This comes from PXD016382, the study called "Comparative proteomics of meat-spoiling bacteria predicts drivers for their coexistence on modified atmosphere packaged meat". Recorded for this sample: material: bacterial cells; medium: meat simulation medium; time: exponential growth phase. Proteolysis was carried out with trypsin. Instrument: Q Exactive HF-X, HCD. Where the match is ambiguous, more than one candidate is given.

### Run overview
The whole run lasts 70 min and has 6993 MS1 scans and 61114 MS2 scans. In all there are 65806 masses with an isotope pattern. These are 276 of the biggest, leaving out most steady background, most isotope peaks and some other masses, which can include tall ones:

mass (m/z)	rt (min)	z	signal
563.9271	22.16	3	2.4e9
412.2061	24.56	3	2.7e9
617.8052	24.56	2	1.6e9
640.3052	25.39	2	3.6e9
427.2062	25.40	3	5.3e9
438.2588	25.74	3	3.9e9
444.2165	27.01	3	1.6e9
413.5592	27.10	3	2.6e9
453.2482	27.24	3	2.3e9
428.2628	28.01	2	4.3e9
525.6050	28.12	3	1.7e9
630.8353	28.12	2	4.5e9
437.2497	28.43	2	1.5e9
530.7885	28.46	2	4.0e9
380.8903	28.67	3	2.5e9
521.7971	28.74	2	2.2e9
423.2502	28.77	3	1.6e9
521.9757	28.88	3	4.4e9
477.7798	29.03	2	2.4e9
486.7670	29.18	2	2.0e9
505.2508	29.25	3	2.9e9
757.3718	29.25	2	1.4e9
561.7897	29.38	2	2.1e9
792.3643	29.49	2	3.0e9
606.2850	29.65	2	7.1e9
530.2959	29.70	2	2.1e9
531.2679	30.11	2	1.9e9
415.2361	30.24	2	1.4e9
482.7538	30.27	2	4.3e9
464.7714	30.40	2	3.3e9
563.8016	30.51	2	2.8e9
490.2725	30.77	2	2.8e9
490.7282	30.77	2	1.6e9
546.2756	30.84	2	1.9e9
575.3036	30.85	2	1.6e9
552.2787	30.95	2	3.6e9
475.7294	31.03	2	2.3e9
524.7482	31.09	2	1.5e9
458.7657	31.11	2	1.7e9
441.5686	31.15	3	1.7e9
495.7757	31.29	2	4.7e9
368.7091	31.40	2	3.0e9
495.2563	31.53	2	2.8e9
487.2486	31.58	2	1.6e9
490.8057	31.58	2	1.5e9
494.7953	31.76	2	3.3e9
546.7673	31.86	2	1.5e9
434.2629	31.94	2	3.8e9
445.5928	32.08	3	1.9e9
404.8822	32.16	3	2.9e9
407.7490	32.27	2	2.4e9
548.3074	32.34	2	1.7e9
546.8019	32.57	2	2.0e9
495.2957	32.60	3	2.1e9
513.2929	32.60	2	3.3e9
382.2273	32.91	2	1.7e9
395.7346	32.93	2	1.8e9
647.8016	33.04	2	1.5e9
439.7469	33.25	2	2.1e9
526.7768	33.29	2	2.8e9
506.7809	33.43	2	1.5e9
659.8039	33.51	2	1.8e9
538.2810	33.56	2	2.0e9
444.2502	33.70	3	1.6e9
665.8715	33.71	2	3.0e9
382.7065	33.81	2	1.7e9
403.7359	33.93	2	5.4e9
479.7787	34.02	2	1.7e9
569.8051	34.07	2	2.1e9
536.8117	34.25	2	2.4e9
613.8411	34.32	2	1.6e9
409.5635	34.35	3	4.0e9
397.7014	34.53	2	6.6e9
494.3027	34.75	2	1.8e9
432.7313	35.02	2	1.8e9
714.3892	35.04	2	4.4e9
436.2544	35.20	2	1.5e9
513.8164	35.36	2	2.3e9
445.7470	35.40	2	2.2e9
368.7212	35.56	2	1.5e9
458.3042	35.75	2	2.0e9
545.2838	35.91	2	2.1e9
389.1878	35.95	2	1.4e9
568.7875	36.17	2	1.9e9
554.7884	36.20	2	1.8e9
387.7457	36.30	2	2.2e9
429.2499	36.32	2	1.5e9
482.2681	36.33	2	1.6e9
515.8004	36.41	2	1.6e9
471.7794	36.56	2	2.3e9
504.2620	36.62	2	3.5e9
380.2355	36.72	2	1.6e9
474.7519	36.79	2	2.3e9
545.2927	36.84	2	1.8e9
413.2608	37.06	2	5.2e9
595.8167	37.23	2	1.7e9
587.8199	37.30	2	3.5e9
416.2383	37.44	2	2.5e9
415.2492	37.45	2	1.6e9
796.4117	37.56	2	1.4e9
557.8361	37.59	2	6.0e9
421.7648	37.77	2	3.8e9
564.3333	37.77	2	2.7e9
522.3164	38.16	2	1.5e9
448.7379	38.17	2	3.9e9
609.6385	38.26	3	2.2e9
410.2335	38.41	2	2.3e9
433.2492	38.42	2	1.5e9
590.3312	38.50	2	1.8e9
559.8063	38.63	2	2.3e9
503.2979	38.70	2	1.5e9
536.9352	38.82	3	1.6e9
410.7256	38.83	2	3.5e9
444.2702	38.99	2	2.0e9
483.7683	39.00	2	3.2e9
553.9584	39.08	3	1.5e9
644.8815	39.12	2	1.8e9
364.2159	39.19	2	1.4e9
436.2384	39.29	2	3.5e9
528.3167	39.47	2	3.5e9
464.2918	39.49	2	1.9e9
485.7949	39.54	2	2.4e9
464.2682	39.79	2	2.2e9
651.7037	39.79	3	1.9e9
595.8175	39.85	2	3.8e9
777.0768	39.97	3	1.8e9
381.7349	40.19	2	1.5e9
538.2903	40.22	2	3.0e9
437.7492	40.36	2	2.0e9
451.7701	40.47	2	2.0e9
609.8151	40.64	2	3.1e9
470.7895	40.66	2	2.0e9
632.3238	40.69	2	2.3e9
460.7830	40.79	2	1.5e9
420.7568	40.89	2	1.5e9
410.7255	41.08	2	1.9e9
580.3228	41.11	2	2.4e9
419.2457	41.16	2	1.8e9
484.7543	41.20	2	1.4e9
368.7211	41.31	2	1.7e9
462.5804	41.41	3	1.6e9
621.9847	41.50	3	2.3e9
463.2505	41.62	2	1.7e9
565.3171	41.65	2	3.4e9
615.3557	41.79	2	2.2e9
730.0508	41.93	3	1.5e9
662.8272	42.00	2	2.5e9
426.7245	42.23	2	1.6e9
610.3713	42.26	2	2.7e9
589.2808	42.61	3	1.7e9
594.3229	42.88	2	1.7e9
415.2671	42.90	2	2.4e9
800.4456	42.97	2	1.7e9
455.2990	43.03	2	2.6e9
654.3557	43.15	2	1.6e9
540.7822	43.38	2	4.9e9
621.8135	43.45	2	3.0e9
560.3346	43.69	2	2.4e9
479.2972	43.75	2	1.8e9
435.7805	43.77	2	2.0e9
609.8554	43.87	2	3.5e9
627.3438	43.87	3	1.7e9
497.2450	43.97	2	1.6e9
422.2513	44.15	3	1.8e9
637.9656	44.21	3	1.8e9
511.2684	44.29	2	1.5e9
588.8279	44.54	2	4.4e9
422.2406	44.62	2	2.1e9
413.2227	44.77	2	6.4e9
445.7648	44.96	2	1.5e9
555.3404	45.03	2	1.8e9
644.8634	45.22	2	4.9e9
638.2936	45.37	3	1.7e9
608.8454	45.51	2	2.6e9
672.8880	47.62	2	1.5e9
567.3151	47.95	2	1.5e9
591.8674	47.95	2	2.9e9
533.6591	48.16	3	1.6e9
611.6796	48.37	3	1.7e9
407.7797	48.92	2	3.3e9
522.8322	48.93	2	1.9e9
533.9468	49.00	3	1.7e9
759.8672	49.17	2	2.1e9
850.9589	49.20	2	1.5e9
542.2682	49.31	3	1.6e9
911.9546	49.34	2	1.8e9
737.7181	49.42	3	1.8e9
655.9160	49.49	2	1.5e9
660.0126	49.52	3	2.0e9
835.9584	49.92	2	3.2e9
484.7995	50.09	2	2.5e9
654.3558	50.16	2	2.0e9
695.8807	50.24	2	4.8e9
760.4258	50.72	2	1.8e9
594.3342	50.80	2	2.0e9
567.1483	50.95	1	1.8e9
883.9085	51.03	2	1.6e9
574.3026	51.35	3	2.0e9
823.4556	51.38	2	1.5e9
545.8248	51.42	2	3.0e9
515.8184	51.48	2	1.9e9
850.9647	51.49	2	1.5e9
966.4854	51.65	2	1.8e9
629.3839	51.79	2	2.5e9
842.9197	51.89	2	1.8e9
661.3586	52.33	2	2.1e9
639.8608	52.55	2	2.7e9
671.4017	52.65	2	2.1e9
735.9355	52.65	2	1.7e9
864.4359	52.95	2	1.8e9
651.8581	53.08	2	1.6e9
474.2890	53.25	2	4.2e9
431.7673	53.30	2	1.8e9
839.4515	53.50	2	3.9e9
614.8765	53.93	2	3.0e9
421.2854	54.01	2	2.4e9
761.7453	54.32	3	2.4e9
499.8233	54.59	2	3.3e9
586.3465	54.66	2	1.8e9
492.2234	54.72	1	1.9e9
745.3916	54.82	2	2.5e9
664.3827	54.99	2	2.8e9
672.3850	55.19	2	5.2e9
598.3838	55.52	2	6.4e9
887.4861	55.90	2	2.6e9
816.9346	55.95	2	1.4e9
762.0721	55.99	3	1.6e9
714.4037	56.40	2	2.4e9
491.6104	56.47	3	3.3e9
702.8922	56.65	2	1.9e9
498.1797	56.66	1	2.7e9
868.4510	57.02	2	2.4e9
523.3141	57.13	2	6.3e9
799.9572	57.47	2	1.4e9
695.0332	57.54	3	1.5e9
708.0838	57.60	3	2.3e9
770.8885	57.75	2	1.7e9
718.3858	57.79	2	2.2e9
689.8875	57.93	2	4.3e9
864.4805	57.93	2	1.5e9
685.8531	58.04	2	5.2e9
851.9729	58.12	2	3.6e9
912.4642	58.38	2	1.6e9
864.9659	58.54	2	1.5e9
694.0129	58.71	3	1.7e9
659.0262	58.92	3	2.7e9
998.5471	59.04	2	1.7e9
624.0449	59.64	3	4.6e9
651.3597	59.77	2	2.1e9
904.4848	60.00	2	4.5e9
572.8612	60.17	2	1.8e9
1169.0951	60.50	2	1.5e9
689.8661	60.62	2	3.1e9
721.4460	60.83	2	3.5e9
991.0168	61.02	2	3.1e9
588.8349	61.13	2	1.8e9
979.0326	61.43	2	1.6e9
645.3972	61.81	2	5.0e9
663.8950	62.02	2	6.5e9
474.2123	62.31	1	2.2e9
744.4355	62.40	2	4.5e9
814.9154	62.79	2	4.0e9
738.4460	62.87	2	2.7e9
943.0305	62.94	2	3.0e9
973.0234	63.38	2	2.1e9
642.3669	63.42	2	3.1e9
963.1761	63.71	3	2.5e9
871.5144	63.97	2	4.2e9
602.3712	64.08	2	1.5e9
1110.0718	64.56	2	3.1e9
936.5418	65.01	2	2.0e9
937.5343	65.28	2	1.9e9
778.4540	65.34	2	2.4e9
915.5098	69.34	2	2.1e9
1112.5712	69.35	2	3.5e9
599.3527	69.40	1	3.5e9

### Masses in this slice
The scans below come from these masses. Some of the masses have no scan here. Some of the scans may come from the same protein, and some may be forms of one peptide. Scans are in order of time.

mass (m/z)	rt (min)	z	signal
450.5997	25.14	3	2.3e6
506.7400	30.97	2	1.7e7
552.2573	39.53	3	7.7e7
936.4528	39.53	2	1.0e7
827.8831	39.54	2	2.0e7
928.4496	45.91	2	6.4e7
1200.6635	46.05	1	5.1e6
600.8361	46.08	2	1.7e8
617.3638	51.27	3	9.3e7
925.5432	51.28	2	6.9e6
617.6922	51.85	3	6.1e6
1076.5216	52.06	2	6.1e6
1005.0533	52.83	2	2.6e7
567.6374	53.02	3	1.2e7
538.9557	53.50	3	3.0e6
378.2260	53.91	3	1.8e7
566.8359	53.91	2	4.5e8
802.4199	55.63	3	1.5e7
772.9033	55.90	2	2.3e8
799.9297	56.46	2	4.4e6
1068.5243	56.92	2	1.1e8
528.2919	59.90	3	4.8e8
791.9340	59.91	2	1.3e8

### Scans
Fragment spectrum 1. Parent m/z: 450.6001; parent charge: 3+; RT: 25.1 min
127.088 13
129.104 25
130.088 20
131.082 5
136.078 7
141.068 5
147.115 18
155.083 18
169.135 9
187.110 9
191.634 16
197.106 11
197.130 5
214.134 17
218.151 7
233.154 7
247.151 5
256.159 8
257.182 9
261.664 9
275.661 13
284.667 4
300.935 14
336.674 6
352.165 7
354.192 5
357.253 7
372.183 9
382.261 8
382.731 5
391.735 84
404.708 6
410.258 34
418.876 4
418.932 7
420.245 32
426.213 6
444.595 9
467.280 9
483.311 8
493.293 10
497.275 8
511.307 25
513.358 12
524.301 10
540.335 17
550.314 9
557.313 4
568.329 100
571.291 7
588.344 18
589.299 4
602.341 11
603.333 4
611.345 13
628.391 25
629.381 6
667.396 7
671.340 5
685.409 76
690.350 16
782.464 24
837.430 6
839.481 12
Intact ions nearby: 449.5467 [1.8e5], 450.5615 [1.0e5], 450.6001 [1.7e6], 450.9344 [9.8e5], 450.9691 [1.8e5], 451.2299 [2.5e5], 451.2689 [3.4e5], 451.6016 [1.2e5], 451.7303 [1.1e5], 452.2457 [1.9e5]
Peak annotations:
147.12: y1
357.25: y3
513.36: y4
257.18: y4++
628.39: y5
685.41: y6
782.46: y7
391.74: y7++
839.48: y8
420.25: y8++
214.13: b2
410.26: b4
511.31: b5
256.16: b5++
568.33: b6
284.67: b6++
837.43: b9
497.28: b10++
602.34: b12++
129.10: y1-H2O
130.09: y1-NH3
197.11: b2-NH3
493.29: b5-H2O
247.15: b5-H2O++
550.31: b6-H2O
275.66: b6-H2O++
382.26: a4
483.31: a5
540.34: a6
444.60: prec-H2O+++
127.09: internal GP-CO
155.08: internal GP
169.14: internal PV-CO
197.13: internal PV
426.21: internal PGN[+0.9840]R
Plausible peptides:
1. GRPVTGPGN[+0.9840]RPLK | 0.99
Protein: DNA-directed RNA polymerase subunit beta' (rpoC, A0A2R7ZTM7)

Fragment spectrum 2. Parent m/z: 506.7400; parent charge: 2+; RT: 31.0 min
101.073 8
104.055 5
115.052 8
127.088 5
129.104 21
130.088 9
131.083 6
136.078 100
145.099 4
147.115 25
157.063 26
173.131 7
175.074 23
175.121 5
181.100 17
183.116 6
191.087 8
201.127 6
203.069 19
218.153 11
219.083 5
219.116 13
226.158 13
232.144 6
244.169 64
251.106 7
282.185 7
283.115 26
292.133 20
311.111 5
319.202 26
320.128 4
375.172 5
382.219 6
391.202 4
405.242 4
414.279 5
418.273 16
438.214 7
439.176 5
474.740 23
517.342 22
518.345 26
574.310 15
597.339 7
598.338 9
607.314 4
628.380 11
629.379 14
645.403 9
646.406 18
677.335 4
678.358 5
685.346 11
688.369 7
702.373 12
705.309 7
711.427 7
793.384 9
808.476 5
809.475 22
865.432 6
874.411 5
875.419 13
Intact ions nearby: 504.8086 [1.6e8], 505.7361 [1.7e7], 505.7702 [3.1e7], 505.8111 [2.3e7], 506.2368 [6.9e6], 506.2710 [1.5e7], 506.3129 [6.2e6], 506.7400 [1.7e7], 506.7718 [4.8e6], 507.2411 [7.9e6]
Peak annotations:
147.12: y1
244.17: y2
414.28: y4
574.31: y5
702.37: y6
865.43: y7
311.11: b2
129.10: y1-H2O
130.09: y1-NH3
226.16: y2-H2O
685.35: y6-NH3
375.17: b3-CH4SO
705.31: b6-CH4SO
283.12: a2
474.74: prec-CH4SO++
101.07: immonium Q
104.06: immonium M
136.08: immonium Y
Plausible peptides:
1. M[+15.9949]YQC[+57.0215]GLPK | 0.99
Protein: DNA-directed RNA polymerase subunit beta' (rpoC, A0A2R7ZTM7)
Looks chimeric with: SDYQVVTAK, charge 2, m/z 505.77; its peaks: b2 203.07, y2 218.15, y3 319.20, y4 418.27, y5 517.34, y6 645.40, b7 793.38

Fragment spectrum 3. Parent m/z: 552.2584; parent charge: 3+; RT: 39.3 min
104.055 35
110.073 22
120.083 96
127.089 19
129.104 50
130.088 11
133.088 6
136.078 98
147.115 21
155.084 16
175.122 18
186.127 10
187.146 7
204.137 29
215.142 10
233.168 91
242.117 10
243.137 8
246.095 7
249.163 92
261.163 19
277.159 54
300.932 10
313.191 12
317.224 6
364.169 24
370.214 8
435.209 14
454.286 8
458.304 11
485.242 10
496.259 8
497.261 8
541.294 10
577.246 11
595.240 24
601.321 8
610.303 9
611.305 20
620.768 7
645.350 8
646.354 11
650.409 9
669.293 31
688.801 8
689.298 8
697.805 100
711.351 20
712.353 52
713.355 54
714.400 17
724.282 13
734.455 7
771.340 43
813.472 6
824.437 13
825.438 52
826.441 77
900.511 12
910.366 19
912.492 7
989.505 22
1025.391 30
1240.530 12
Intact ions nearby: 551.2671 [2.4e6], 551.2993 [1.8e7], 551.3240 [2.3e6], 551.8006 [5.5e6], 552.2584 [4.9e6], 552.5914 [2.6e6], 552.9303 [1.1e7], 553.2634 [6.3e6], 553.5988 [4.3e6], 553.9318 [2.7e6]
Peak annotations:
147.12: y1
204.14: y2
364.17: y3
435.21: y4
595.24: y5
724.28: y6
910.37: y7
1025.39: y8
577.25: y9++
1240.53: y10
620.77: y10++
669.29: y11++
697.81: y12++
771.34: y13++
261.16: b2
129.10: y1-H2O
130.09: y1-NH3
186.13: y2-H2O
688.80: y12-H2O++
689.30: y12-NH3++
233.17: a2
242.12: internal GPS
313.19: internal PSK
370.21: internal GPSK
120.08: immonium F
Plausible peptides:
1. IFGPSKDWEC[+57.0215]AC[+57.0215]GK | 0.99
Protein: DNA-directed RNA polymerase subunit beta' (rpoC, A0A2R7ZTM7)
Looks chimeric with: LYITNAYSR, charge 2, m/z 550.80; its peaks: y1 175.12, b2 277.16, y4 496.26, y5 610.30, y6 711.35, y7 824.44

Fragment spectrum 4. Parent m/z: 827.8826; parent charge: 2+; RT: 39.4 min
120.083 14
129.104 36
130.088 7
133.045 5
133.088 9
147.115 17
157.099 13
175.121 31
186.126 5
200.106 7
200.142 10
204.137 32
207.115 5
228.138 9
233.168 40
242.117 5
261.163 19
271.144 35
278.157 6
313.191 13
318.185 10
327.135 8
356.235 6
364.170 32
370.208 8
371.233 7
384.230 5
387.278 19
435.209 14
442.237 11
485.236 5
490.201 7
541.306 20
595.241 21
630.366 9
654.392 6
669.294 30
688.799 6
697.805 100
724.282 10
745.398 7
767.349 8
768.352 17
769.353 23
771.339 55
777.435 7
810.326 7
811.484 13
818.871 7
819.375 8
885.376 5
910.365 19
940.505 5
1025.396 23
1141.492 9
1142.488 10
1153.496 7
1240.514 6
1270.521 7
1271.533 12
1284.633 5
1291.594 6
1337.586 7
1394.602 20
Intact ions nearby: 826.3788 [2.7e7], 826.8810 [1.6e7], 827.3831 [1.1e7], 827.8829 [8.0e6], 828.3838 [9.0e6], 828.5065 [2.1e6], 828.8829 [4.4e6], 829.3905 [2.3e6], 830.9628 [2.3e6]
Same neutral mass as scan 3, in a different charge state and at about the same time. Shared peaks include scan 3's y4, y5, y6, y7, y8, y11++, y12++ and y13++.
Peak annotations:
147.12: y1
204.14: y2
364.17: y3
435.21: y4
595.24: y5
724.28: y6
910.37: y7
1025.40: y8
1153.50: y9
1337.59: y11
669.29: y11++
1394.60: y12
697.81: y12++
771.34: y13++
261.16: b2
318.19: b3
630.37: b6
745.40: b7
1291.59: b11
129.10: y1-H2O
130.09: y1-NH3
186.13: y2-H2O
688.80: y12-H2O++
233.17: a2
818.87: prec-H2O++
819.38: prec-NH3++
242.12: internal GPS
313.19: internal PSK
120.08: immonium F
133.05: immonium C(cam)
Plausible peptides:
1. IFGPSKDWEC[+57.0215]AC[+57.0215]GK | 0.99
Protein: DNA-directed RNA polymerase subunit beta' (rpoC, A0A2R7ZTM7)

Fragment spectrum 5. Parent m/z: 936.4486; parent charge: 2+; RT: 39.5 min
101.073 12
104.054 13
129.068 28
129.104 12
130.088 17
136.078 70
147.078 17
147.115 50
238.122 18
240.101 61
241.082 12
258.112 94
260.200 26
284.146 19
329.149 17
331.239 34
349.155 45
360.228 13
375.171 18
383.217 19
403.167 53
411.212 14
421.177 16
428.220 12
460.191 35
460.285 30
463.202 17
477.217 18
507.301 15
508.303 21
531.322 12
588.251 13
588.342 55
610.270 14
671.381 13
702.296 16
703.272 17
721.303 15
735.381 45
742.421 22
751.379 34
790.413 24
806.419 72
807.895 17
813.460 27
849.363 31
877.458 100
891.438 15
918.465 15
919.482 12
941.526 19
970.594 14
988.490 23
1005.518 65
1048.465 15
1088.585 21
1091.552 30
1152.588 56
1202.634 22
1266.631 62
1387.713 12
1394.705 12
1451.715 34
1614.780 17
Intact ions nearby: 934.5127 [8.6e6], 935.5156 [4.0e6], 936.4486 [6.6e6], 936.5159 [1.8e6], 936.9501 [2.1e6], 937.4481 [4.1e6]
Peak annotations:
147.12: y1
260.20: y2
331.24: y3
460.29: y4
531.32: y5
588.34: y6
735.38: y7
806.42: y8
877.46: y9
1005.52: y10
1152.59: y11
1266.63: y12
1394.71: y13
1451.72: y14
1614.78: y15
807.90: y15++
258.11: b2
421.18: b3
129.10: y1-H2O
130.09: y1-NH3
671.38: y7-CH4SO
742.42: y8-CH4SO
813.46: y9-CH4SO
988.49: y10-NH3
1088.59: y11-CH4SO
1202.63: y12-CH4SO
1387.71: y14-CH4SO
240.10: b2-H2O
241.08: b2-NH3
403.17: b3-H2O
460.19: b4-H2O
588.25: b5-H2O
702.30: b6-H2O
703.27: b6-NH3
849.36: b7-H2O
1048.47: b9-H2O
129.07: internal GA
329.15: internal GAEA
349.16: internal QYG
463.20: internal YGQN
477.22: internal QYGQ
101.07: immonium Q
104.05: immonium M
136.08: immonium Y
Plausible peptides:
1. EQYGQNFQAAM[+15.9949]GAEAIK | 0.99
Protein: DNA-directed RNA polymerase subunit beta' (rpoC, A0A2R7ZTM7)

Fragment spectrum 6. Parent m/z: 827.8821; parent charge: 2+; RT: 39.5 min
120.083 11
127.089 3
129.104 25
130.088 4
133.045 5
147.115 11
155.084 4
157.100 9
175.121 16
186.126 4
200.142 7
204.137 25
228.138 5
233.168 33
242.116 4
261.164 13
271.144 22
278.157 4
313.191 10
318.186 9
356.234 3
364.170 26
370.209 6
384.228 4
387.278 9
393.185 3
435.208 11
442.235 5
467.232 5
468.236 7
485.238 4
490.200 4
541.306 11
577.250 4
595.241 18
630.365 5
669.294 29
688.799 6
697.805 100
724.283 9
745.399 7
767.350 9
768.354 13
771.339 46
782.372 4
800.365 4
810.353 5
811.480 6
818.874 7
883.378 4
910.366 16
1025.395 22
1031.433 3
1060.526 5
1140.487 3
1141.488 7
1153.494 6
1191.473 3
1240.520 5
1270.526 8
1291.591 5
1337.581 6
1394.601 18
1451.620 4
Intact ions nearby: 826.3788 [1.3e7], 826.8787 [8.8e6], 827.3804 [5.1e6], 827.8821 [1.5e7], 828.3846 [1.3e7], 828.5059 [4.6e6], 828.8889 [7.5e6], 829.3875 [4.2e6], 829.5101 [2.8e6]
The same precursor as scan 4 and at about the same time. Recurring here: that scan's y7, y8, y9, y11, y11++, y12, y12++ and y13++.
Peak annotations:
147.12: y1
204.14: y2
364.17: y3
435.21: y4
595.24: y5
724.28: y6
910.37: y7
1025.40: y8
1153.49: y9
577.25: y9++
1240.52: y10
1337.58: y11
669.29: y11++
1394.60: y12
697.81: y12++
771.34: y13++
261.16: b2
318.19: b3
630.37: b6
745.40: b7
1060.53: b9
1291.59: b11
1451.62: b12
129.10: y1-H2O
130.09: y1-NH3
186.13: y2-H2O
688.80: y12-H2O++
233.17: a2
818.87: prec-H2O++
127.09: internal GP-CO
155.08: internal GP
242.12: internal GPS
313.19: internal PSK
120.08: immonium F
133.05: immonium C(cam)
Plausible peptides:
1. IFGPSKDWEC[+57.0215]AC[+57.0215]GK | 0.99
Protein: DNA-directed RNA polymerase subunit beta' (rpoC, A0A2R7ZTM7)
Looks chimeric with: GVNLEEQDPNYDMK, charge 2, m/z 826.38; its peaks: b2 157.10, b3 271.14, y2 278.16, b4 384.23, y3 393.19, y6 767.35

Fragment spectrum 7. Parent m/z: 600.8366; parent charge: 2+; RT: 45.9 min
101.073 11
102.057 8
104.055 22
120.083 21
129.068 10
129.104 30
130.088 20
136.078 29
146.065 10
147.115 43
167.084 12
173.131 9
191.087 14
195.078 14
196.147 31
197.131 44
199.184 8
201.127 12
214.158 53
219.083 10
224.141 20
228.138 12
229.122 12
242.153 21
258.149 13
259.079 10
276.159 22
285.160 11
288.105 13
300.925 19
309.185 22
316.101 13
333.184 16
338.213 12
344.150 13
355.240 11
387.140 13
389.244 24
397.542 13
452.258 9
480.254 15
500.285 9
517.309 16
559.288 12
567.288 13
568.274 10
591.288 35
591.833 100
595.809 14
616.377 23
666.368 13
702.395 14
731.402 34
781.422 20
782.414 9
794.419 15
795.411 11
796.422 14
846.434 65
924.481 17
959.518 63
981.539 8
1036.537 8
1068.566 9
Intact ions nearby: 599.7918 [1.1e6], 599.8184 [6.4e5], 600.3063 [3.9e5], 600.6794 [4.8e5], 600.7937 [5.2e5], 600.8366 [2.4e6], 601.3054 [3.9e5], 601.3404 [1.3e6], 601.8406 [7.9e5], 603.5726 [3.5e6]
Peak annotations:
147.12: y1
276.16: y2
389.24: y3
517.31: y4
616.38: y5
731.40: y6
846.43: y7
959.52: y8
242.15: b2
355.24: b3
129.10: y1-H2O
130.09: y1-NH3
258.15: y2-H2O
224.14: b2-H2O
338.21: b3-NH3
452.26: b4-H2O
567.29: b5-H2O
568.27: b5-NH3
794.42: b7-H2O
1036.54: b9-H2O
101.07: a1
214.16: a2
591.83: prec-H2O++
201.13: internal LD-CO
228.14: internal VQ
229.12: internal LD
344.15: internal LDD
102.06: immonium E
Plausible peptides:
1. QLLDDVQLEK | 0.99
Protein: DNA-directed RNA polymerase subunit beta' (rpoC, A0A2R7ZTM7)

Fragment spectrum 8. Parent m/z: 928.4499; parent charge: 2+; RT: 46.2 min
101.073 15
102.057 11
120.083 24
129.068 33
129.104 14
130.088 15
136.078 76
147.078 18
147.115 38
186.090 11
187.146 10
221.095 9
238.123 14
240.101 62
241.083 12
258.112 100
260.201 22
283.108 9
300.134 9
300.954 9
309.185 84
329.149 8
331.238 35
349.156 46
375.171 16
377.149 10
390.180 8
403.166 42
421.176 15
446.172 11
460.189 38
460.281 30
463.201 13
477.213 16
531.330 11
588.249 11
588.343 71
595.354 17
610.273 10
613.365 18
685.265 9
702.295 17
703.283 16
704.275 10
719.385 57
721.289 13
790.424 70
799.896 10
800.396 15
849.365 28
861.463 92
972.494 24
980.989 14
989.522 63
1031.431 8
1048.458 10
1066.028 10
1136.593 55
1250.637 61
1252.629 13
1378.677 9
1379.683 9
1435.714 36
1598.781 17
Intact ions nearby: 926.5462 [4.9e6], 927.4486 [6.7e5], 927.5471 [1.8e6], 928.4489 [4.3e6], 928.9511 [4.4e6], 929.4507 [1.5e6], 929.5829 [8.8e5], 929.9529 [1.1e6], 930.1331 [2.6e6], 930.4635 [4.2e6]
Compared with scan 5, this peptide measures about 16.00 Da lighter. The peaks in common include scan 5's b2, b3, y1, y2, y3, y4 and y6. Moved by the same mass: scan 5's y7 to 719.39, y8 to 790.42, y9 to 861.46, y10 to 989.52, y11 to 1136.59.
Peak annotations:
147.12: y1
260.20: y2
331.24: y3
460.28: y4
588.34: y6
719.39: y7
790.42: y8
861.46: y9
989.52: y10
1136.59: y11
1250.64: y12
1435.71: y14
1598.78: y15
799.90: y15++
258.11: b2
421.18: b3
129.10: y1-H2O
130.09: y1-NH3
972.49: y10-NH3
240.10: b2-H2O
241.08: b2-NH3
403.17: b3-H2O
460.19: b4-H2O
588.25: b5-H2O
702.30: b6-H2O
703.28: b6-NH3
849.37: b7-H2O
1048.46: b9-H2O
102.06: a1
129.07: internal GA
186.09: internal GQ
221.10: internal YG
300.13: internal GQN
329.15: internal GAEA
349.16: internal QYG
390.18: internal QNF
463.20: internal YGQN
477.21: internal QYGQ
101.07: immonium Q
120.08: immonium F
136.08: immonium Y
800.40: y15++ M+1
Plausible peptides:
1. EQYGQNFQAAMGAEAIK | 0.99
Protein: DNA-directed RNA polymerase subunit beta' (rpoC, A0A2R7ZTM7)

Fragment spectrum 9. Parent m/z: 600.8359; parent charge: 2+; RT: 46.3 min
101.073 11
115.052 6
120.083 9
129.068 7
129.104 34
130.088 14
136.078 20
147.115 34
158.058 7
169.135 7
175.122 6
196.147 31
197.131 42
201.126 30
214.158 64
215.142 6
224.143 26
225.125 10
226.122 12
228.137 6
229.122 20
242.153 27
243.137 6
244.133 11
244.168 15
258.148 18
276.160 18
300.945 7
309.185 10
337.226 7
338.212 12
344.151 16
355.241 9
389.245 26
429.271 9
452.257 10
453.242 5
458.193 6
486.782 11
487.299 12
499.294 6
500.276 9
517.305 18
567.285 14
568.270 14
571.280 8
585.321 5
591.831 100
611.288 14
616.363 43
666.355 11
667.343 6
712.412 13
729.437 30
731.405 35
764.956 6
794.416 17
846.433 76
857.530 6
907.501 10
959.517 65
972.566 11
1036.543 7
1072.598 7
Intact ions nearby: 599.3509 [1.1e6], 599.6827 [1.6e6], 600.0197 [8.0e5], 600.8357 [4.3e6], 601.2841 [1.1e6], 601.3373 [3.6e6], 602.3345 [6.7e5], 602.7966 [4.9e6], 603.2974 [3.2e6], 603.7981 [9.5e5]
Same precursor as scan 7 and at about the same time. Shared peaks include scan 7's b3, y1, y2, y3, y4, y6, y7 and y8.
Peak annotations:
147.12: y1
276.16: y2
389.25: y3
517.31: y4
731.41: y6
846.43: y7
959.52: y8
1072.60: y9
242.15: b2
355.24: b3
129.10: y1-H2O
130.09: y1-NH3
258.15: y2-H2O
499.29: y4-H2O
500.28: y4-NH3
224.14: b2-H2O
225.13: b2-NH3
337.23: b3-H2O
338.21: b3-NH3
452.26: b4-H2O
453.24: b4-NH3
567.29: b5-H2O
568.27: b5-NH3
666.36: b6-H2O
667.34: b6-NH3
794.42: b7-H2O
907.50: b8-H2O
1036.54: b9-H2O
101.07: a1
214.16: a2
591.83: prec-H2O++
201.13: internal LD-CO
215.14: internal LE-CO
228.14: internal VQ
229.12: internal LD
243.14: internal LE
344.15: internal LDD
458.19: internal DDVQ
Plausible peptides:
1. QLLDDVQLEK | 0.99
Protein: DNA-directed RNA polymerase subunit beta' (rpoC, A0A2R7ZTM7)

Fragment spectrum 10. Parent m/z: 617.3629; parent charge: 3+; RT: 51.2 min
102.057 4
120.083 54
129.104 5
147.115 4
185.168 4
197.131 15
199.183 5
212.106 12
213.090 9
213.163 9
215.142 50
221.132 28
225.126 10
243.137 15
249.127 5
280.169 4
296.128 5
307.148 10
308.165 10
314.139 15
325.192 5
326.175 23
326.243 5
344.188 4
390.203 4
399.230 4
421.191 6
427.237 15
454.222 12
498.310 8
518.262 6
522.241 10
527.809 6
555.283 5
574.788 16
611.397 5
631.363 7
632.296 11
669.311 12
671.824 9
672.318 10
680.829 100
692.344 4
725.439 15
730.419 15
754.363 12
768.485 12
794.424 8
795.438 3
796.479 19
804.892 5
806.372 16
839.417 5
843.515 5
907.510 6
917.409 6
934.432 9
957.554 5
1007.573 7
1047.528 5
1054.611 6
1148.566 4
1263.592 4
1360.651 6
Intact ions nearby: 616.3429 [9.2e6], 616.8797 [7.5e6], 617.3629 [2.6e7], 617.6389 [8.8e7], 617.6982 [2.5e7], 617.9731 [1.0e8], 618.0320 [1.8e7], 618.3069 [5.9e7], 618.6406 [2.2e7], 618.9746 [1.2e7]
Peak annotations:
147.12: y1
390.20: y3
518.26: y4
730.42: y6
957.55: y8
1054.61: y9
527.81: y9++
498.31: b4
611.40: b5
725.44: b6
796.48: b7
1007.57: b9
129.10: y1-H2O
768.49: a7
102.06: immonium E
Plausible peptides:
1. RLLDLNAPNIIVQNEK | 0.90
Protein: DNA-directed RNA polymerase subunit beta' (rpoC, A0A2R7ZTM7)

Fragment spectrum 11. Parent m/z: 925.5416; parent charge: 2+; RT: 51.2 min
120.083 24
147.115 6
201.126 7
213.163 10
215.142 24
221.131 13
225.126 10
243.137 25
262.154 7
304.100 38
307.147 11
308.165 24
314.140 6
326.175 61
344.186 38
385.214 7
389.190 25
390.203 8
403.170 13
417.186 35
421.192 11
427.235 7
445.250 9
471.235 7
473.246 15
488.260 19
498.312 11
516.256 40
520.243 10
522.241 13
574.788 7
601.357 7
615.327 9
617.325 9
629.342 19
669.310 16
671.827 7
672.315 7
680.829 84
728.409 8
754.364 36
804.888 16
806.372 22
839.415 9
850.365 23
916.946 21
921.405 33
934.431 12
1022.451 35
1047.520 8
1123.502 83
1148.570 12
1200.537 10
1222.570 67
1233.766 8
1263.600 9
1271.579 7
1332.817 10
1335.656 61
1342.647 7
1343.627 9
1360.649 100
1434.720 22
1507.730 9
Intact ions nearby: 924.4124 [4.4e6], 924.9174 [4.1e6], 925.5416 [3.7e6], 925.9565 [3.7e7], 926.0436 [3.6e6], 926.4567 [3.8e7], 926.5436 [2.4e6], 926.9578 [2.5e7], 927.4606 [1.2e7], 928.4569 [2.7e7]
The same neutral mass as scan 10, at another charge and at about the same time. Shared peaks include scan 10's b4, y1 and y3.
Peak annotations:
147.12: y1
390.20: y3
617.33: y5
498.31: b4
1233.77: b11
1332.82: b12
Plausible peptides:
1. RLLDLNAPNIIVQNEK | 0.90
Protein: DNA-directed RNA polymerase subunit beta' (rpoC, A0A2R7ZTM7)
Looks chimeric with: GMDIVIVTTANTDEESR, charge 2, m/z 925.96; its peaks: y2 262.15, b3 304.10, b4 417.19, b5 516.26, y4 520.24, b6 629.34, b7 728.41, y7 850.37, y8 921.41, y9 1022.45, y10 1123.50, y11 1222.57, y12 1335.66, y13 1434.72

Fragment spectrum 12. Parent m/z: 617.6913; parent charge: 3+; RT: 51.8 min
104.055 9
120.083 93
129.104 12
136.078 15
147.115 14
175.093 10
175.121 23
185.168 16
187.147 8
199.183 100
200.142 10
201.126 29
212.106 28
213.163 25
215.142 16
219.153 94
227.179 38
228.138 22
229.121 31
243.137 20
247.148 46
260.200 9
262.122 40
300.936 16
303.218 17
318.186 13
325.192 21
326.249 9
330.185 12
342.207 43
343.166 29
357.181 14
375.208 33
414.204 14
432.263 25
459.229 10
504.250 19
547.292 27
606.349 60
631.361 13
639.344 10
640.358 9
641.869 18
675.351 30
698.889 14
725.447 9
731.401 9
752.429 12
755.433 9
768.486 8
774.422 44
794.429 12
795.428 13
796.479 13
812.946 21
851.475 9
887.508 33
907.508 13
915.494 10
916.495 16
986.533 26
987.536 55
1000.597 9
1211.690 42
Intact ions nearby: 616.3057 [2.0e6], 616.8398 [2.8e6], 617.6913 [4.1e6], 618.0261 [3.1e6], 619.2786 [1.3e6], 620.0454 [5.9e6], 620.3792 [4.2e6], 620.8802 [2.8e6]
Peak annotations:
175.12: y1
303.22: y2
432.26: y3
547.29: y4
675.35: y5
774.42: y6
887.51: y7
1000.60: y8
1211.69: y10
606.35: y10++
641.87: y11++
698.89: y12++
755.43: y13++
812.95: y14++
227.18: b2
342.21: b3
851.48: b8
199.18: a2
325.19: internal PNI
326.25: internal IIV
343.17: internal DLN
414.20: internal DLNA
Plausible peptides:
1. LLDLNAPNIIVQN[+0.9840]EKR | 0.99
Protein: DNA-directed RNA polymerase subunit beta' (rpoC, A0A2R7ZTM7)

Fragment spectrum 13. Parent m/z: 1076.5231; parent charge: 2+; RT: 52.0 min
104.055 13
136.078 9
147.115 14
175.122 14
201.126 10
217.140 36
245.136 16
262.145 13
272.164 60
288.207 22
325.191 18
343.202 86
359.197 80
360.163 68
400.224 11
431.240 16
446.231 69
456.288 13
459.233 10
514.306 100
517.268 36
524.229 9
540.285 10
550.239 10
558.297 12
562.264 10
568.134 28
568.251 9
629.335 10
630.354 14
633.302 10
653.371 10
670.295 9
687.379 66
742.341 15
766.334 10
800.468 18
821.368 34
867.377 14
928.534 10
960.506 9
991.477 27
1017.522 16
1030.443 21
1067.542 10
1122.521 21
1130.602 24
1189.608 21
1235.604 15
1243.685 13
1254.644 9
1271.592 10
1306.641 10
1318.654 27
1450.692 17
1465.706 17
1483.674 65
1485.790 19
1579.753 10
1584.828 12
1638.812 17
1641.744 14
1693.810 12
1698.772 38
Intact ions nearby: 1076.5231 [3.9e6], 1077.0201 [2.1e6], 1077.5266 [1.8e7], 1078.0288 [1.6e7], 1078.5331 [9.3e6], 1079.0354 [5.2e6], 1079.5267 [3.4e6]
Peak annotations:
147.12: y1
262.15: y2
359.20: y3
446.23: y4
517.27: y5
630.35: y6
687.38: y7
800.47: y8
928.53: y9
1189.61: y11
1318.65: y12
1465.71: y13
1579.75: y14
1693.81: y15
245.14: b2
360.16: b3
459.23: b4
1254.64: y12-CH4SO
670.30: b6-NH3
217.14: a2
431.24: a4
272.16: internal LAS
104.06: immonium M
Plausible peptides:
1. MIDVNNFENM[+15.9949]QIGLASPDK | 0.99
Protein: DNA-directed RNA polymerase subunit beta' (rpoC, A0A2R7ZTM7)

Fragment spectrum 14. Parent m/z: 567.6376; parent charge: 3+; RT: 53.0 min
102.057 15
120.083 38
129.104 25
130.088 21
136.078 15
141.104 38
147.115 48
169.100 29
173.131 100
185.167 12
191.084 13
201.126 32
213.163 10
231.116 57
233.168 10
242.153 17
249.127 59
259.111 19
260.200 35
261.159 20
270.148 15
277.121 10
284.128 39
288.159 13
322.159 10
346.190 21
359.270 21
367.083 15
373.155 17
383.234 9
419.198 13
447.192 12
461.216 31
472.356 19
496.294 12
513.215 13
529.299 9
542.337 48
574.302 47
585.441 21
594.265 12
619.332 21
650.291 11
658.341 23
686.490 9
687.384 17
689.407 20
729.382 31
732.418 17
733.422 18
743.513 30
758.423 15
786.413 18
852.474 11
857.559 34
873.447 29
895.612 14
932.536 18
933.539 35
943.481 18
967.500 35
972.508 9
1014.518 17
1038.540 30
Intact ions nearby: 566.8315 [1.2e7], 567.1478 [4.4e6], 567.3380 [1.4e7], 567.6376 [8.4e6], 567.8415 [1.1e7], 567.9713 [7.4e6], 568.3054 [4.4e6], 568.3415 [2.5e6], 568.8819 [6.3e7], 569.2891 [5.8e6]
Peak annotations:
346.19: y3
461.22: y4
231.12: y4++
574.30: y5
687.38: y6
758.42: y7
873.45: y8
972.51: y9
201.13: b3++
529.30: b4
658.34: b5
729.38: b6
943.48: b8
1014.52: b9
383.23: b3-H2O
102.06: immonium E
Plausible peptides:
1. RMLQEAVDALIDNGR | 0.99
Protein: DNA-directed RNA polymerase subunit beta' (rpoC, A0A2R7ZTM7)
Looks chimeric with: EFNGTLLVIK, charge 2, m/z 567.34; its peaks: y1 147.12, y2 260.20, b2 277.12, y3 359.27, y4 472.36, y5 585.44, y6 686.49, y7 743.51, y8 857.56

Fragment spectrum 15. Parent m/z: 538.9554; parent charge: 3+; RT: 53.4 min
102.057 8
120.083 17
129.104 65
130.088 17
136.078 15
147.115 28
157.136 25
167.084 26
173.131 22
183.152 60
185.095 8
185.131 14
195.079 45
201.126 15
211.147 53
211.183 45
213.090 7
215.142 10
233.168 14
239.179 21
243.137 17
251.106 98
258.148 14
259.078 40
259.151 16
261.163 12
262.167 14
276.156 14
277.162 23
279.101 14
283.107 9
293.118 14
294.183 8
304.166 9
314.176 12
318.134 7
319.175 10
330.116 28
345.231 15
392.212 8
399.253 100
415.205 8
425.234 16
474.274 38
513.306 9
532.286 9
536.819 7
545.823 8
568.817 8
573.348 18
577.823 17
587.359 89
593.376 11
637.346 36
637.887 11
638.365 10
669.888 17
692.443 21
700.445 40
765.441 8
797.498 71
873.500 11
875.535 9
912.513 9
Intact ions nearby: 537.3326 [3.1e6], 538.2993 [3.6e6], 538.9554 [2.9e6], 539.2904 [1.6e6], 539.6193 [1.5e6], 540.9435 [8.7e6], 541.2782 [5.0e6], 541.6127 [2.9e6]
Peak annotations:
147.12: y1
637.35: y5
319.18: y5++
765.44: y6
912.51: y7
513.31: y8++
577.82: y9++
669.89: y11++
129.10: y1-H2O
130.09: y1-NH3
573.35: y5-CH4SO
545.82: y9-CH4SO++
568.82: y9-H2O++
637.89: y11-CH4SO++
213.09: b2-CH4SO
259.08: b2-H2O
330.12: b3-H2O
102.06: a1
120.08: immonium F
Plausible peptides:
1. EM[+15.9949]AIELFKPFVM[+15.9949]K | 0.99
Protein: DNA-directed RNA polymerase subunit beta' (rpoC, A0A2R7ZTM7)

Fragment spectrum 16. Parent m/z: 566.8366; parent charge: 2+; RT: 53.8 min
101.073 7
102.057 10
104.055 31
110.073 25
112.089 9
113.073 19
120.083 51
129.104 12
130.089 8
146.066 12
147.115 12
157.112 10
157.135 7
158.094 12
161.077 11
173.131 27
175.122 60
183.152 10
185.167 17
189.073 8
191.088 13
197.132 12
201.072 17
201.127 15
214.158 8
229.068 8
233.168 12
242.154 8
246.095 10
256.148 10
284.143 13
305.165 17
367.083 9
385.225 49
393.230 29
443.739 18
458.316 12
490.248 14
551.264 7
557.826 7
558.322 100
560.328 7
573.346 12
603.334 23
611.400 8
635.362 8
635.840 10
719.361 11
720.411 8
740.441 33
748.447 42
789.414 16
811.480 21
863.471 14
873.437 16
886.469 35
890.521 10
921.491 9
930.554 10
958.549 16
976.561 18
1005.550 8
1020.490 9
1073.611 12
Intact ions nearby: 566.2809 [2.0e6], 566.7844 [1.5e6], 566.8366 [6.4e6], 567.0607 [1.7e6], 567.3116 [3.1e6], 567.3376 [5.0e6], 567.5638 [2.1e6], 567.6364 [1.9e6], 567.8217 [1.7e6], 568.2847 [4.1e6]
Peak annotations:
175.12: y1
393.23: y3
635.36: y5
748.45: y6
863.47: y7
976.56: y8
385.23: b3
611.40: b5
740.44: b6
811.48: b7
958.55: b8
157.11: y1-H2O
158.09: y1-NH3
305.17: y2-NH3
930.55: a8
557.83: prec-H2O++
558.32: prec-NH3++
102.06: immonium E
112.09: immonium R-NH3
120.08: immonium F
Plausible peptides:
1. RLDILEAFR | 0.99
Protein: DNA-directed RNA polymerase subunit beta' (rpoC, A0A2R7ZTM7)

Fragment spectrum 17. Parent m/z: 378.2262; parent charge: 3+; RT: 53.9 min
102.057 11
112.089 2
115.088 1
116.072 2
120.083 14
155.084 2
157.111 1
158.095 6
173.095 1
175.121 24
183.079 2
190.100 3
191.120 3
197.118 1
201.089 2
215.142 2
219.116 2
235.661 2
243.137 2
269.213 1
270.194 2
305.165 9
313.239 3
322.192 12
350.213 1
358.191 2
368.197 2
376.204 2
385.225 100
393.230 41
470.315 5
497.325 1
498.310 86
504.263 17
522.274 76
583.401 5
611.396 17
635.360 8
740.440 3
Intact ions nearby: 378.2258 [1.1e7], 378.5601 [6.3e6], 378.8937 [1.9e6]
Same neutral mass as scan 16, in a different charge state and at about the same time. Recurring here: that scan's b3, b5, b6, y1, y3 and y5.
Peak annotations:
175.12: y1
322.19: y2
393.23: y3
197.12: y3++
522.27: y4
635.36: y5
270.19: b2
385.23: b3
498.31: b4
611.40: b5
740.44: b6
157.11: y1-H2O
158.10: y1-NH3
305.17: y2-NH3
376.20: y3-NH3
504.26: y4-H2O
368.20: b3-NH3
470.32: a4
583.40: a5
173.10: internal EA-CO
183.08: internal EA-H2O
191.12: internal AF-CO
201.09: internal EA
215.14: internal LE-CO
219.12: internal AF
243.14: internal LE
102.06: immonium E
112.09: immonium R-NH3
120.08: immonium F
Plausible peptides:
1. RLDILEAFR | 0.99
Protein: DNA-directed RNA polymerase subunit beta' (rpoC, A0A2R7ZTM7)

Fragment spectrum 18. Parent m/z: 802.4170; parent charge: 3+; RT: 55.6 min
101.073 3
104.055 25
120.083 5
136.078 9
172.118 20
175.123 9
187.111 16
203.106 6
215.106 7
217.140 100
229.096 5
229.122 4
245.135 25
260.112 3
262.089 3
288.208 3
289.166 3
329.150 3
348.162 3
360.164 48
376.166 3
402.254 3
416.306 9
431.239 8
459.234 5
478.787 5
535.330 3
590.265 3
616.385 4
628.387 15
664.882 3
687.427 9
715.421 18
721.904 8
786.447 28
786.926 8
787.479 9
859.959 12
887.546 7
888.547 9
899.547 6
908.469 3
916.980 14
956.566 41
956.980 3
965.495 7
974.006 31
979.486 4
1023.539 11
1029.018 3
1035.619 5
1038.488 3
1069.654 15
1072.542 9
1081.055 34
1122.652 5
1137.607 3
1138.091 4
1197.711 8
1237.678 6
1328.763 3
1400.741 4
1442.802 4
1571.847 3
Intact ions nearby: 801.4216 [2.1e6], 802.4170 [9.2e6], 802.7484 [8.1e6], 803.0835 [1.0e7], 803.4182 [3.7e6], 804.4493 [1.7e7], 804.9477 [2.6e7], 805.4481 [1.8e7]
Compared with scan 13, the neutral mass is about 253.20 Da heavier. Recurring here: scan 13's b2, b3 and b4. Moved by the same mass: that scan's y11 to 1442.80 (y13 here), y12 to 1571.85 (y14 here).
Peak annotations:
175.12: y1
288.21: y2
416.31: y3
628.39: y5
715.42: y6
899.55: y8
956.57: y9
478.79: y9++
1069.65: y10
535.33: y10++
1197.71: y11
1328.76: y12
664.88: y12++
1442.80: y13
721.90: y13++
1571.85: y14
859.96: y15++
916.98: y16++
974.01: y17++
1023.54: y18++
1081.06: y19++
1137.61: y20++
245.14: b2
360.16: b3
459.23: b4
908.47: y16-NH3++
965.50: y17-NH3++
1072.54: y19-NH3++
217.14: a2
431.24: a4
187.11: internal DV-CO
215.11: internal DV
229.10: internal NN
229.12: internal ID
260.11: internal MQ
329.15: internal DVN
376.17: internal NNF
101.07: immonium Q
104.06: immonium M
120.08: immonium F
Plausible peptides:
1. MIDVNNFENMQIGLASPDKIR | 0.99
Protein: DNA-directed RNA polymerase subunit beta' (rpoC, A0A2R7ZTM7)

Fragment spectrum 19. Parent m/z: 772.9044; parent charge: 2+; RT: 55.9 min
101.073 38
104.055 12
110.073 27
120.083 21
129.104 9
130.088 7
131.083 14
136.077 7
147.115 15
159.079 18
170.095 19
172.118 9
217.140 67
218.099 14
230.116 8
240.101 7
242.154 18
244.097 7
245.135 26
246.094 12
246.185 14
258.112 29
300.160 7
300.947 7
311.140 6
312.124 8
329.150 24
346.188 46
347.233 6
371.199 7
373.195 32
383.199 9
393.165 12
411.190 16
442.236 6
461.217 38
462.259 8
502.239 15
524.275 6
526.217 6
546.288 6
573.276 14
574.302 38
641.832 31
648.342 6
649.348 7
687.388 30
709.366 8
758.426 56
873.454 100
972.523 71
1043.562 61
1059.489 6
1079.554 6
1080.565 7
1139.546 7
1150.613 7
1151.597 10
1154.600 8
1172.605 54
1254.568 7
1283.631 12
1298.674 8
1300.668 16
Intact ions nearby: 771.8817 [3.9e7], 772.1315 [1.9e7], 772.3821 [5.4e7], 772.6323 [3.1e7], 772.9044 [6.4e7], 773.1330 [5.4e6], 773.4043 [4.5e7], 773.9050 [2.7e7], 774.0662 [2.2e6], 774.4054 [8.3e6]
Relative to scan 14, this peptide measures about 156.10 Da lighter. The peaks in common include that scan's y3, y4, y5, y6, y7, y8 and y9. Moved by the same mass: that scan's b4 to 373.20 (b3 here), b5 to 502.24 (b4 here), b6 to 573.28 (b5 here).
Peak annotations:
346.19: y3
461.22: y4
574.30: y5
687.39: y6
758.43: y7
873.45: y8
972.52: y9
1043.56: y10
1172.61: y11
1300.67: y12
245.14: b2
373.20: b3
502.24: b4
573.28: b5
371.20: y7-NH3++
1154.60: y11-H2O
1283.63: y12-NH3
641.83: y12-H2O++
217.14: a2
230.12: internal QE-CO
240.10: internal QE-H2O
242.15: internal LQ
258.11: internal QE
300.16: internal EAV
311.14: internal QEA-H2O
329.15: internal QEA
442.24: internal LQEA
101.07: immonium Q
104.06: immonium M
Plausible peptides:
1. MLQEAVDALIDNGR | 0.99
Protein: DNA-directed RNA polymerase subunit beta' (rpoC, A0A2R7ZTM7)

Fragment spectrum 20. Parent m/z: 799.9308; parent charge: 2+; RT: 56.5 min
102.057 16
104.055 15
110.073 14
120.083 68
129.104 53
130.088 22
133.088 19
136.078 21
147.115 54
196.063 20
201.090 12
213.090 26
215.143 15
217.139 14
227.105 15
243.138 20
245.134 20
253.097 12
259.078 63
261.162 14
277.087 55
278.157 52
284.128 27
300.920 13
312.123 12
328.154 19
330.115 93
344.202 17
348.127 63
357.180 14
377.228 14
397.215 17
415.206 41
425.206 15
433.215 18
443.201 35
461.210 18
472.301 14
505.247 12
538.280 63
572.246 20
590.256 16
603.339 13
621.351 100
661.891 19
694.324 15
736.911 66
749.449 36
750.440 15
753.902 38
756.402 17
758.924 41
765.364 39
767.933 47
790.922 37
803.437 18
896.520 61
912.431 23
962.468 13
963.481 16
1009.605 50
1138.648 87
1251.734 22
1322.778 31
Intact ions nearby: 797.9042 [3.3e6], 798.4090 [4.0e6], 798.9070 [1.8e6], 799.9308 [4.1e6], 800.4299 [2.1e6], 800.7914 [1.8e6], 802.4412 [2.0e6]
Relative to scan 15, the neutral mass is about 16.00 Da lighter. Recurring here: that scan's y1. Moved by the same mass, divided by the ion's charge: that scan's y5 to 621.35, y6 to 749.45, y7 to 896.52, y11++ to 661.89.
Peak annotations:
147.12: y1
278.16: y2
377.23: y3
621.35: y5
749.45: y6
896.52: y7
1009.61: y8
1138.65: y9
1251.73: y10
1322.78: y11
661.89: y11++
277.09: b2
348.13: b3
461.21: b4
590.26: b5
538.28: b9++
129.10: y1-H2O
130.09: y1-NH3
213.09: b2-CH4SO
259.08: b2-H2O
284.13: b3-CH4SO
330.12: b3-H2O
397.22: b4-CH4SO
443.20: b4-H2O
572.25: b5-H2O
102.06: a1
433.22: a4
767.93: prec-CH4SO++
790.92: prec-H2O++
215.14: internal IE-CO
243.14: internal IE
261.16: internal LF
344.20: internal PFV
472.30: internal KPFV
104.06: immonium M
120.08: immonium F
Plausible peptides:
1. EM[+15.9949]AIELFKPFVMK | 0.99
Protein: DNA-directed RNA polymerase subunit beta' (rpoC, A0A2R7ZTM7)

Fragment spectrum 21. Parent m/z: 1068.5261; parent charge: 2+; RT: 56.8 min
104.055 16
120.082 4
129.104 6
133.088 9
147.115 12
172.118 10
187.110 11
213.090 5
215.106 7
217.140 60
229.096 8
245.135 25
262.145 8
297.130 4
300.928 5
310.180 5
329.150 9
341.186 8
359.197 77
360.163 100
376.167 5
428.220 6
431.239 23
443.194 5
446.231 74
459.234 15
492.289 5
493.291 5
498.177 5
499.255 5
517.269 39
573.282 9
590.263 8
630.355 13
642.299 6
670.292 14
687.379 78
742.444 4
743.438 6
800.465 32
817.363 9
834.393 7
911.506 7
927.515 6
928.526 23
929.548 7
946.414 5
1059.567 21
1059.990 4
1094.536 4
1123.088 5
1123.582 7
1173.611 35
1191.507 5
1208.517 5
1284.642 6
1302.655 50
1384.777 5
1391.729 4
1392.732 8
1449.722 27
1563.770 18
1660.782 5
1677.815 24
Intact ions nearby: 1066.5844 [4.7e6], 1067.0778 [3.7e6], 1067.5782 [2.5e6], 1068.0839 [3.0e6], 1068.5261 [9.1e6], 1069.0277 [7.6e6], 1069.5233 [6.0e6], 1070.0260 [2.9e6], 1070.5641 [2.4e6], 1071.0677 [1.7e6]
Relative to scan 13, the neutral mass is about 15.99 Da lighter. Shared peaks include scan 13's y2, y3, y4, y5, y6, y7, y8 and y9. Shifted by that mass: that scan's y11 to 1173.61, y12 to 1302.66, y13 to 1449.72, y14 to 1563.77, y15 to 1677.82.
Peak annotations:
147.12: y1
262.15: y2
359.20: y3
446.23: y4
517.27: y5
630.36: y6
687.38: y7
800.47: y8
928.53: y9
1059.57: y10
1173.61: y11
1302.66: y12
1449.72: y13
1563.77: y14
1677.82: y15
245.14: b2
360.16: b3
459.23: b4
573.28: b5
834.39: b7
1208.52: b10
129.10: y1-H2O
341.19: y3-H2O
428.22: y4-H2O
499.26: y5-H2O
1284.64: y12-H2O
1660.78: y15-NH3
670.29: b6-NH3
817.36: b7-NH3
946.41: b8-NH3
1191.51: b10-NH3
217.14: a2
431.24: a4
187.11: internal DV-CO
213.09: internal PD
215.11: internal DV
229.10: internal NN
329.15: internal DVN
376.17: internal NNF
443.19: internal DVNN
104.06: immonium M
120.08: immonium F
Plausible peptides:
1. MIDVNNFENMQIGLASPDK | 0.99
Protein: DNA-directed RNA polymerase subunit beta' (rpoC, A0A2R7ZTM7)

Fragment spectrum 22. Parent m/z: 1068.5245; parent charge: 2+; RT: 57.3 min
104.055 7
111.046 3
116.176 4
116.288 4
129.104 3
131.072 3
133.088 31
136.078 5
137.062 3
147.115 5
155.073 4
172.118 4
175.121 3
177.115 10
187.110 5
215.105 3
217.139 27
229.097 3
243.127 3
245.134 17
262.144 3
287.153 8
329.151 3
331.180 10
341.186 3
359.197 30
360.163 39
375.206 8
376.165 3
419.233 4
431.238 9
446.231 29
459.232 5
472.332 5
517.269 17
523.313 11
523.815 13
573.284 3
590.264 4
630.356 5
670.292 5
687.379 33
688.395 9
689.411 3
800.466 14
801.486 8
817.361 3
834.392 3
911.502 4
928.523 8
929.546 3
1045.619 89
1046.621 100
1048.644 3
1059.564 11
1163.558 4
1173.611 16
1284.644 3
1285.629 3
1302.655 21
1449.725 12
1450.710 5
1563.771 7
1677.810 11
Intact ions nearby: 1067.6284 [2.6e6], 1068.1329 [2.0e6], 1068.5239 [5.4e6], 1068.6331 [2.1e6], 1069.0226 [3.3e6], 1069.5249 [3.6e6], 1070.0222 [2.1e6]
Same precursor as scan 21 and at about the same time. The peaks in common include that scan's y8, y9, y10, y11, y12, y13, y14 and y15.
Peak annotations:
147.12: y1
262.14: y2
359.20: y3
446.23: y4
517.27: y5
630.36: y6
687.38: y7
800.47: y8
928.52: y9
1059.56: y10
1173.61: y11
1302.66: y12
1449.73: y13
1563.77: y14
1677.81: y15
245.13: b2
360.16: b3
459.23: b4
573.28: b5
834.39: b7
129.10: y1-H2O
341.19: y3-H2O
911.50: y9-NH3
1284.64: y12-H2O
1285.63: y12-NH3
670.29: b6-NH3
817.36: b7-NH3
217.14: a2
431.24: a4
187.11: internal DV-CO
215.11: internal DV
229.10: internal NN
329.15: internal DVN
376.17: internal NNF
104.06: immonium M
Plausible peptides:
1. MIDVNNFENMQIGLASPDK | 0.99
Protein: DNA-directed RNA polymerase subunit beta' (rpoC, A0A2R7ZTM7)

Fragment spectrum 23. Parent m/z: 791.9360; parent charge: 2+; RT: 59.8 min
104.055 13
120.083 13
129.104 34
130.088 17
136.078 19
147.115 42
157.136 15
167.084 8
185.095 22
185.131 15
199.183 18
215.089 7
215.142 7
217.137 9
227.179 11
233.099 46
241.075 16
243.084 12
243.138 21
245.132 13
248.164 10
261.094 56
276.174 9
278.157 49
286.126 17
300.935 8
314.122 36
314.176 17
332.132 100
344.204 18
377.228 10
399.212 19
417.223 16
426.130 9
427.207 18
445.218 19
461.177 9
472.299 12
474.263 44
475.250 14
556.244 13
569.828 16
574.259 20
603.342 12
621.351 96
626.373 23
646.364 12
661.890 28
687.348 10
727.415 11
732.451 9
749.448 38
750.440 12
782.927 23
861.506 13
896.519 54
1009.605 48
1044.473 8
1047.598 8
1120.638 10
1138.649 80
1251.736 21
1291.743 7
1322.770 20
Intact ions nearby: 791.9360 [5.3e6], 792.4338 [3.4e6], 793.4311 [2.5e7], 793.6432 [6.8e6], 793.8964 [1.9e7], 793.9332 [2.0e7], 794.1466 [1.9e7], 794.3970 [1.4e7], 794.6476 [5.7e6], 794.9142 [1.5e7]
Relative to scan 20, the neutral mass is about 15.99 Da lighter. Recurring here: scan 20's y5, y6, y7, y8, y9, y10, y11 and y11++. Shifted by that mass: scan 20's b2 to 261.09, b3 to 332.13, b4 to 445.22, b5 to 574.26.
Peak annotations:
147.12: y1
278.16: y2
377.23: y3
621.35: y5
749.45: y6
896.52: y7
1009.61: y8
1138.65: y9
569.83: y9++
1251.74: y10
626.37: y10++
1322.77: y11
661.89: y11++
727.42: y12++
261.09: b2
332.13: b3
445.22: b4
574.26: b5
687.35: b6
129.10: y1-H2O
130.09: y1-NH3
1120.64: y9-H2O
243.08: b2-H2O
314.12: b3-H2O
427.21: b4-H2O
233.10: a2
417.22: a4
782.93: prec-H2O++
157.14: internal AI-CO
185.13: internal AI
215.14: internal IE-CO
217.14: internal PF-CO
243.14: internal IE
245.13: internal PF
276.17: internal FK
314.18: internal AIE
344.20: internal PFV
472.30: internal KPFV
104.06: immonium M
120.08: immonium F
Plausible peptides:
1. EMAIELFKPFVMK | 0.99
Protein: DNA-directed RNA polymerase subunit beta' (rpoC, A0A2R7ZTM7)

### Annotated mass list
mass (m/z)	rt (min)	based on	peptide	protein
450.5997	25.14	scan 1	GRPVTGPGN[+0.9840]RPLK	rpoC
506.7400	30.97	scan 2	M[+15.9949]YQC[+57.0215]GLPK	rpoC
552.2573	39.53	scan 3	IFGPSKDWEC[+57.0215]AC[+57.0215]GK	rpoC
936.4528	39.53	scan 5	EQYGQNFQAAM[+15.9949]GAEAIK	rpoC
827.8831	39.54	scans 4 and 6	IFGPSKDWEC[+57.0215]AC[+57.0215]GK	rpoC
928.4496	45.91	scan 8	EQYGQNFQAAMGAEAIK	rpoC
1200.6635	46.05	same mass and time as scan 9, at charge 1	QLLDDVQLEK	rpoC
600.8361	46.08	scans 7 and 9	QLLDDVQLEK	rpoC
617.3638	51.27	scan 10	RLLDLNAPNIIVQNEK	rpoC
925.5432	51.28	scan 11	RLLDLNAPNIIVQNEK	rpoC
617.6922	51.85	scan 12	LLDLNAPNIIVQN[+0.9840]EKR	rpoC
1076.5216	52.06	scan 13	MIDVNNFENM[+15.9949]QIGLASPDK	rpoC
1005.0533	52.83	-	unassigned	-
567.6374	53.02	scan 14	RMLQEAVDALIDNGR	rpoC
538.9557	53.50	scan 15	EM[+15.9949]AIELFKPFVM[+15.9949]K	rpoC
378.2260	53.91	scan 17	RLDILEAFR	rpoC
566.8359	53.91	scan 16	RLDILEAFR	rpoC
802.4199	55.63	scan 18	MIDVNNFENMQIGLASPDKIR	rpoC
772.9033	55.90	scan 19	MLQEAVDALIDNGR	rpoC
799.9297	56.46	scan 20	EM[+15.9949]AIELFKPFVMK	rpoC
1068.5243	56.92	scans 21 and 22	MIDVNNFENMQIGLASPDK	rpoC
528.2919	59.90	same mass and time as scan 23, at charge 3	EMAIELFKPFVMK	rpoC
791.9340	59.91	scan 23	EMAIELFKPFVMK	rpoC

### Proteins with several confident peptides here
- Scans 1, 2, 3, 4, 5, 6, 7, 8, 9, 10, 11, 12, 13, 14, 15, 16, 17, 18, 19, 20, 21, 22 and 23: 13 peptides of DNA-directed RNA polymerase subunit beta' (rpoC, A0A2R7ZTM7). These scans cover residues 1-21, 51-64, 160-186, 209-217, 270-300, 302-314 and 352-372 of its 1209 residues.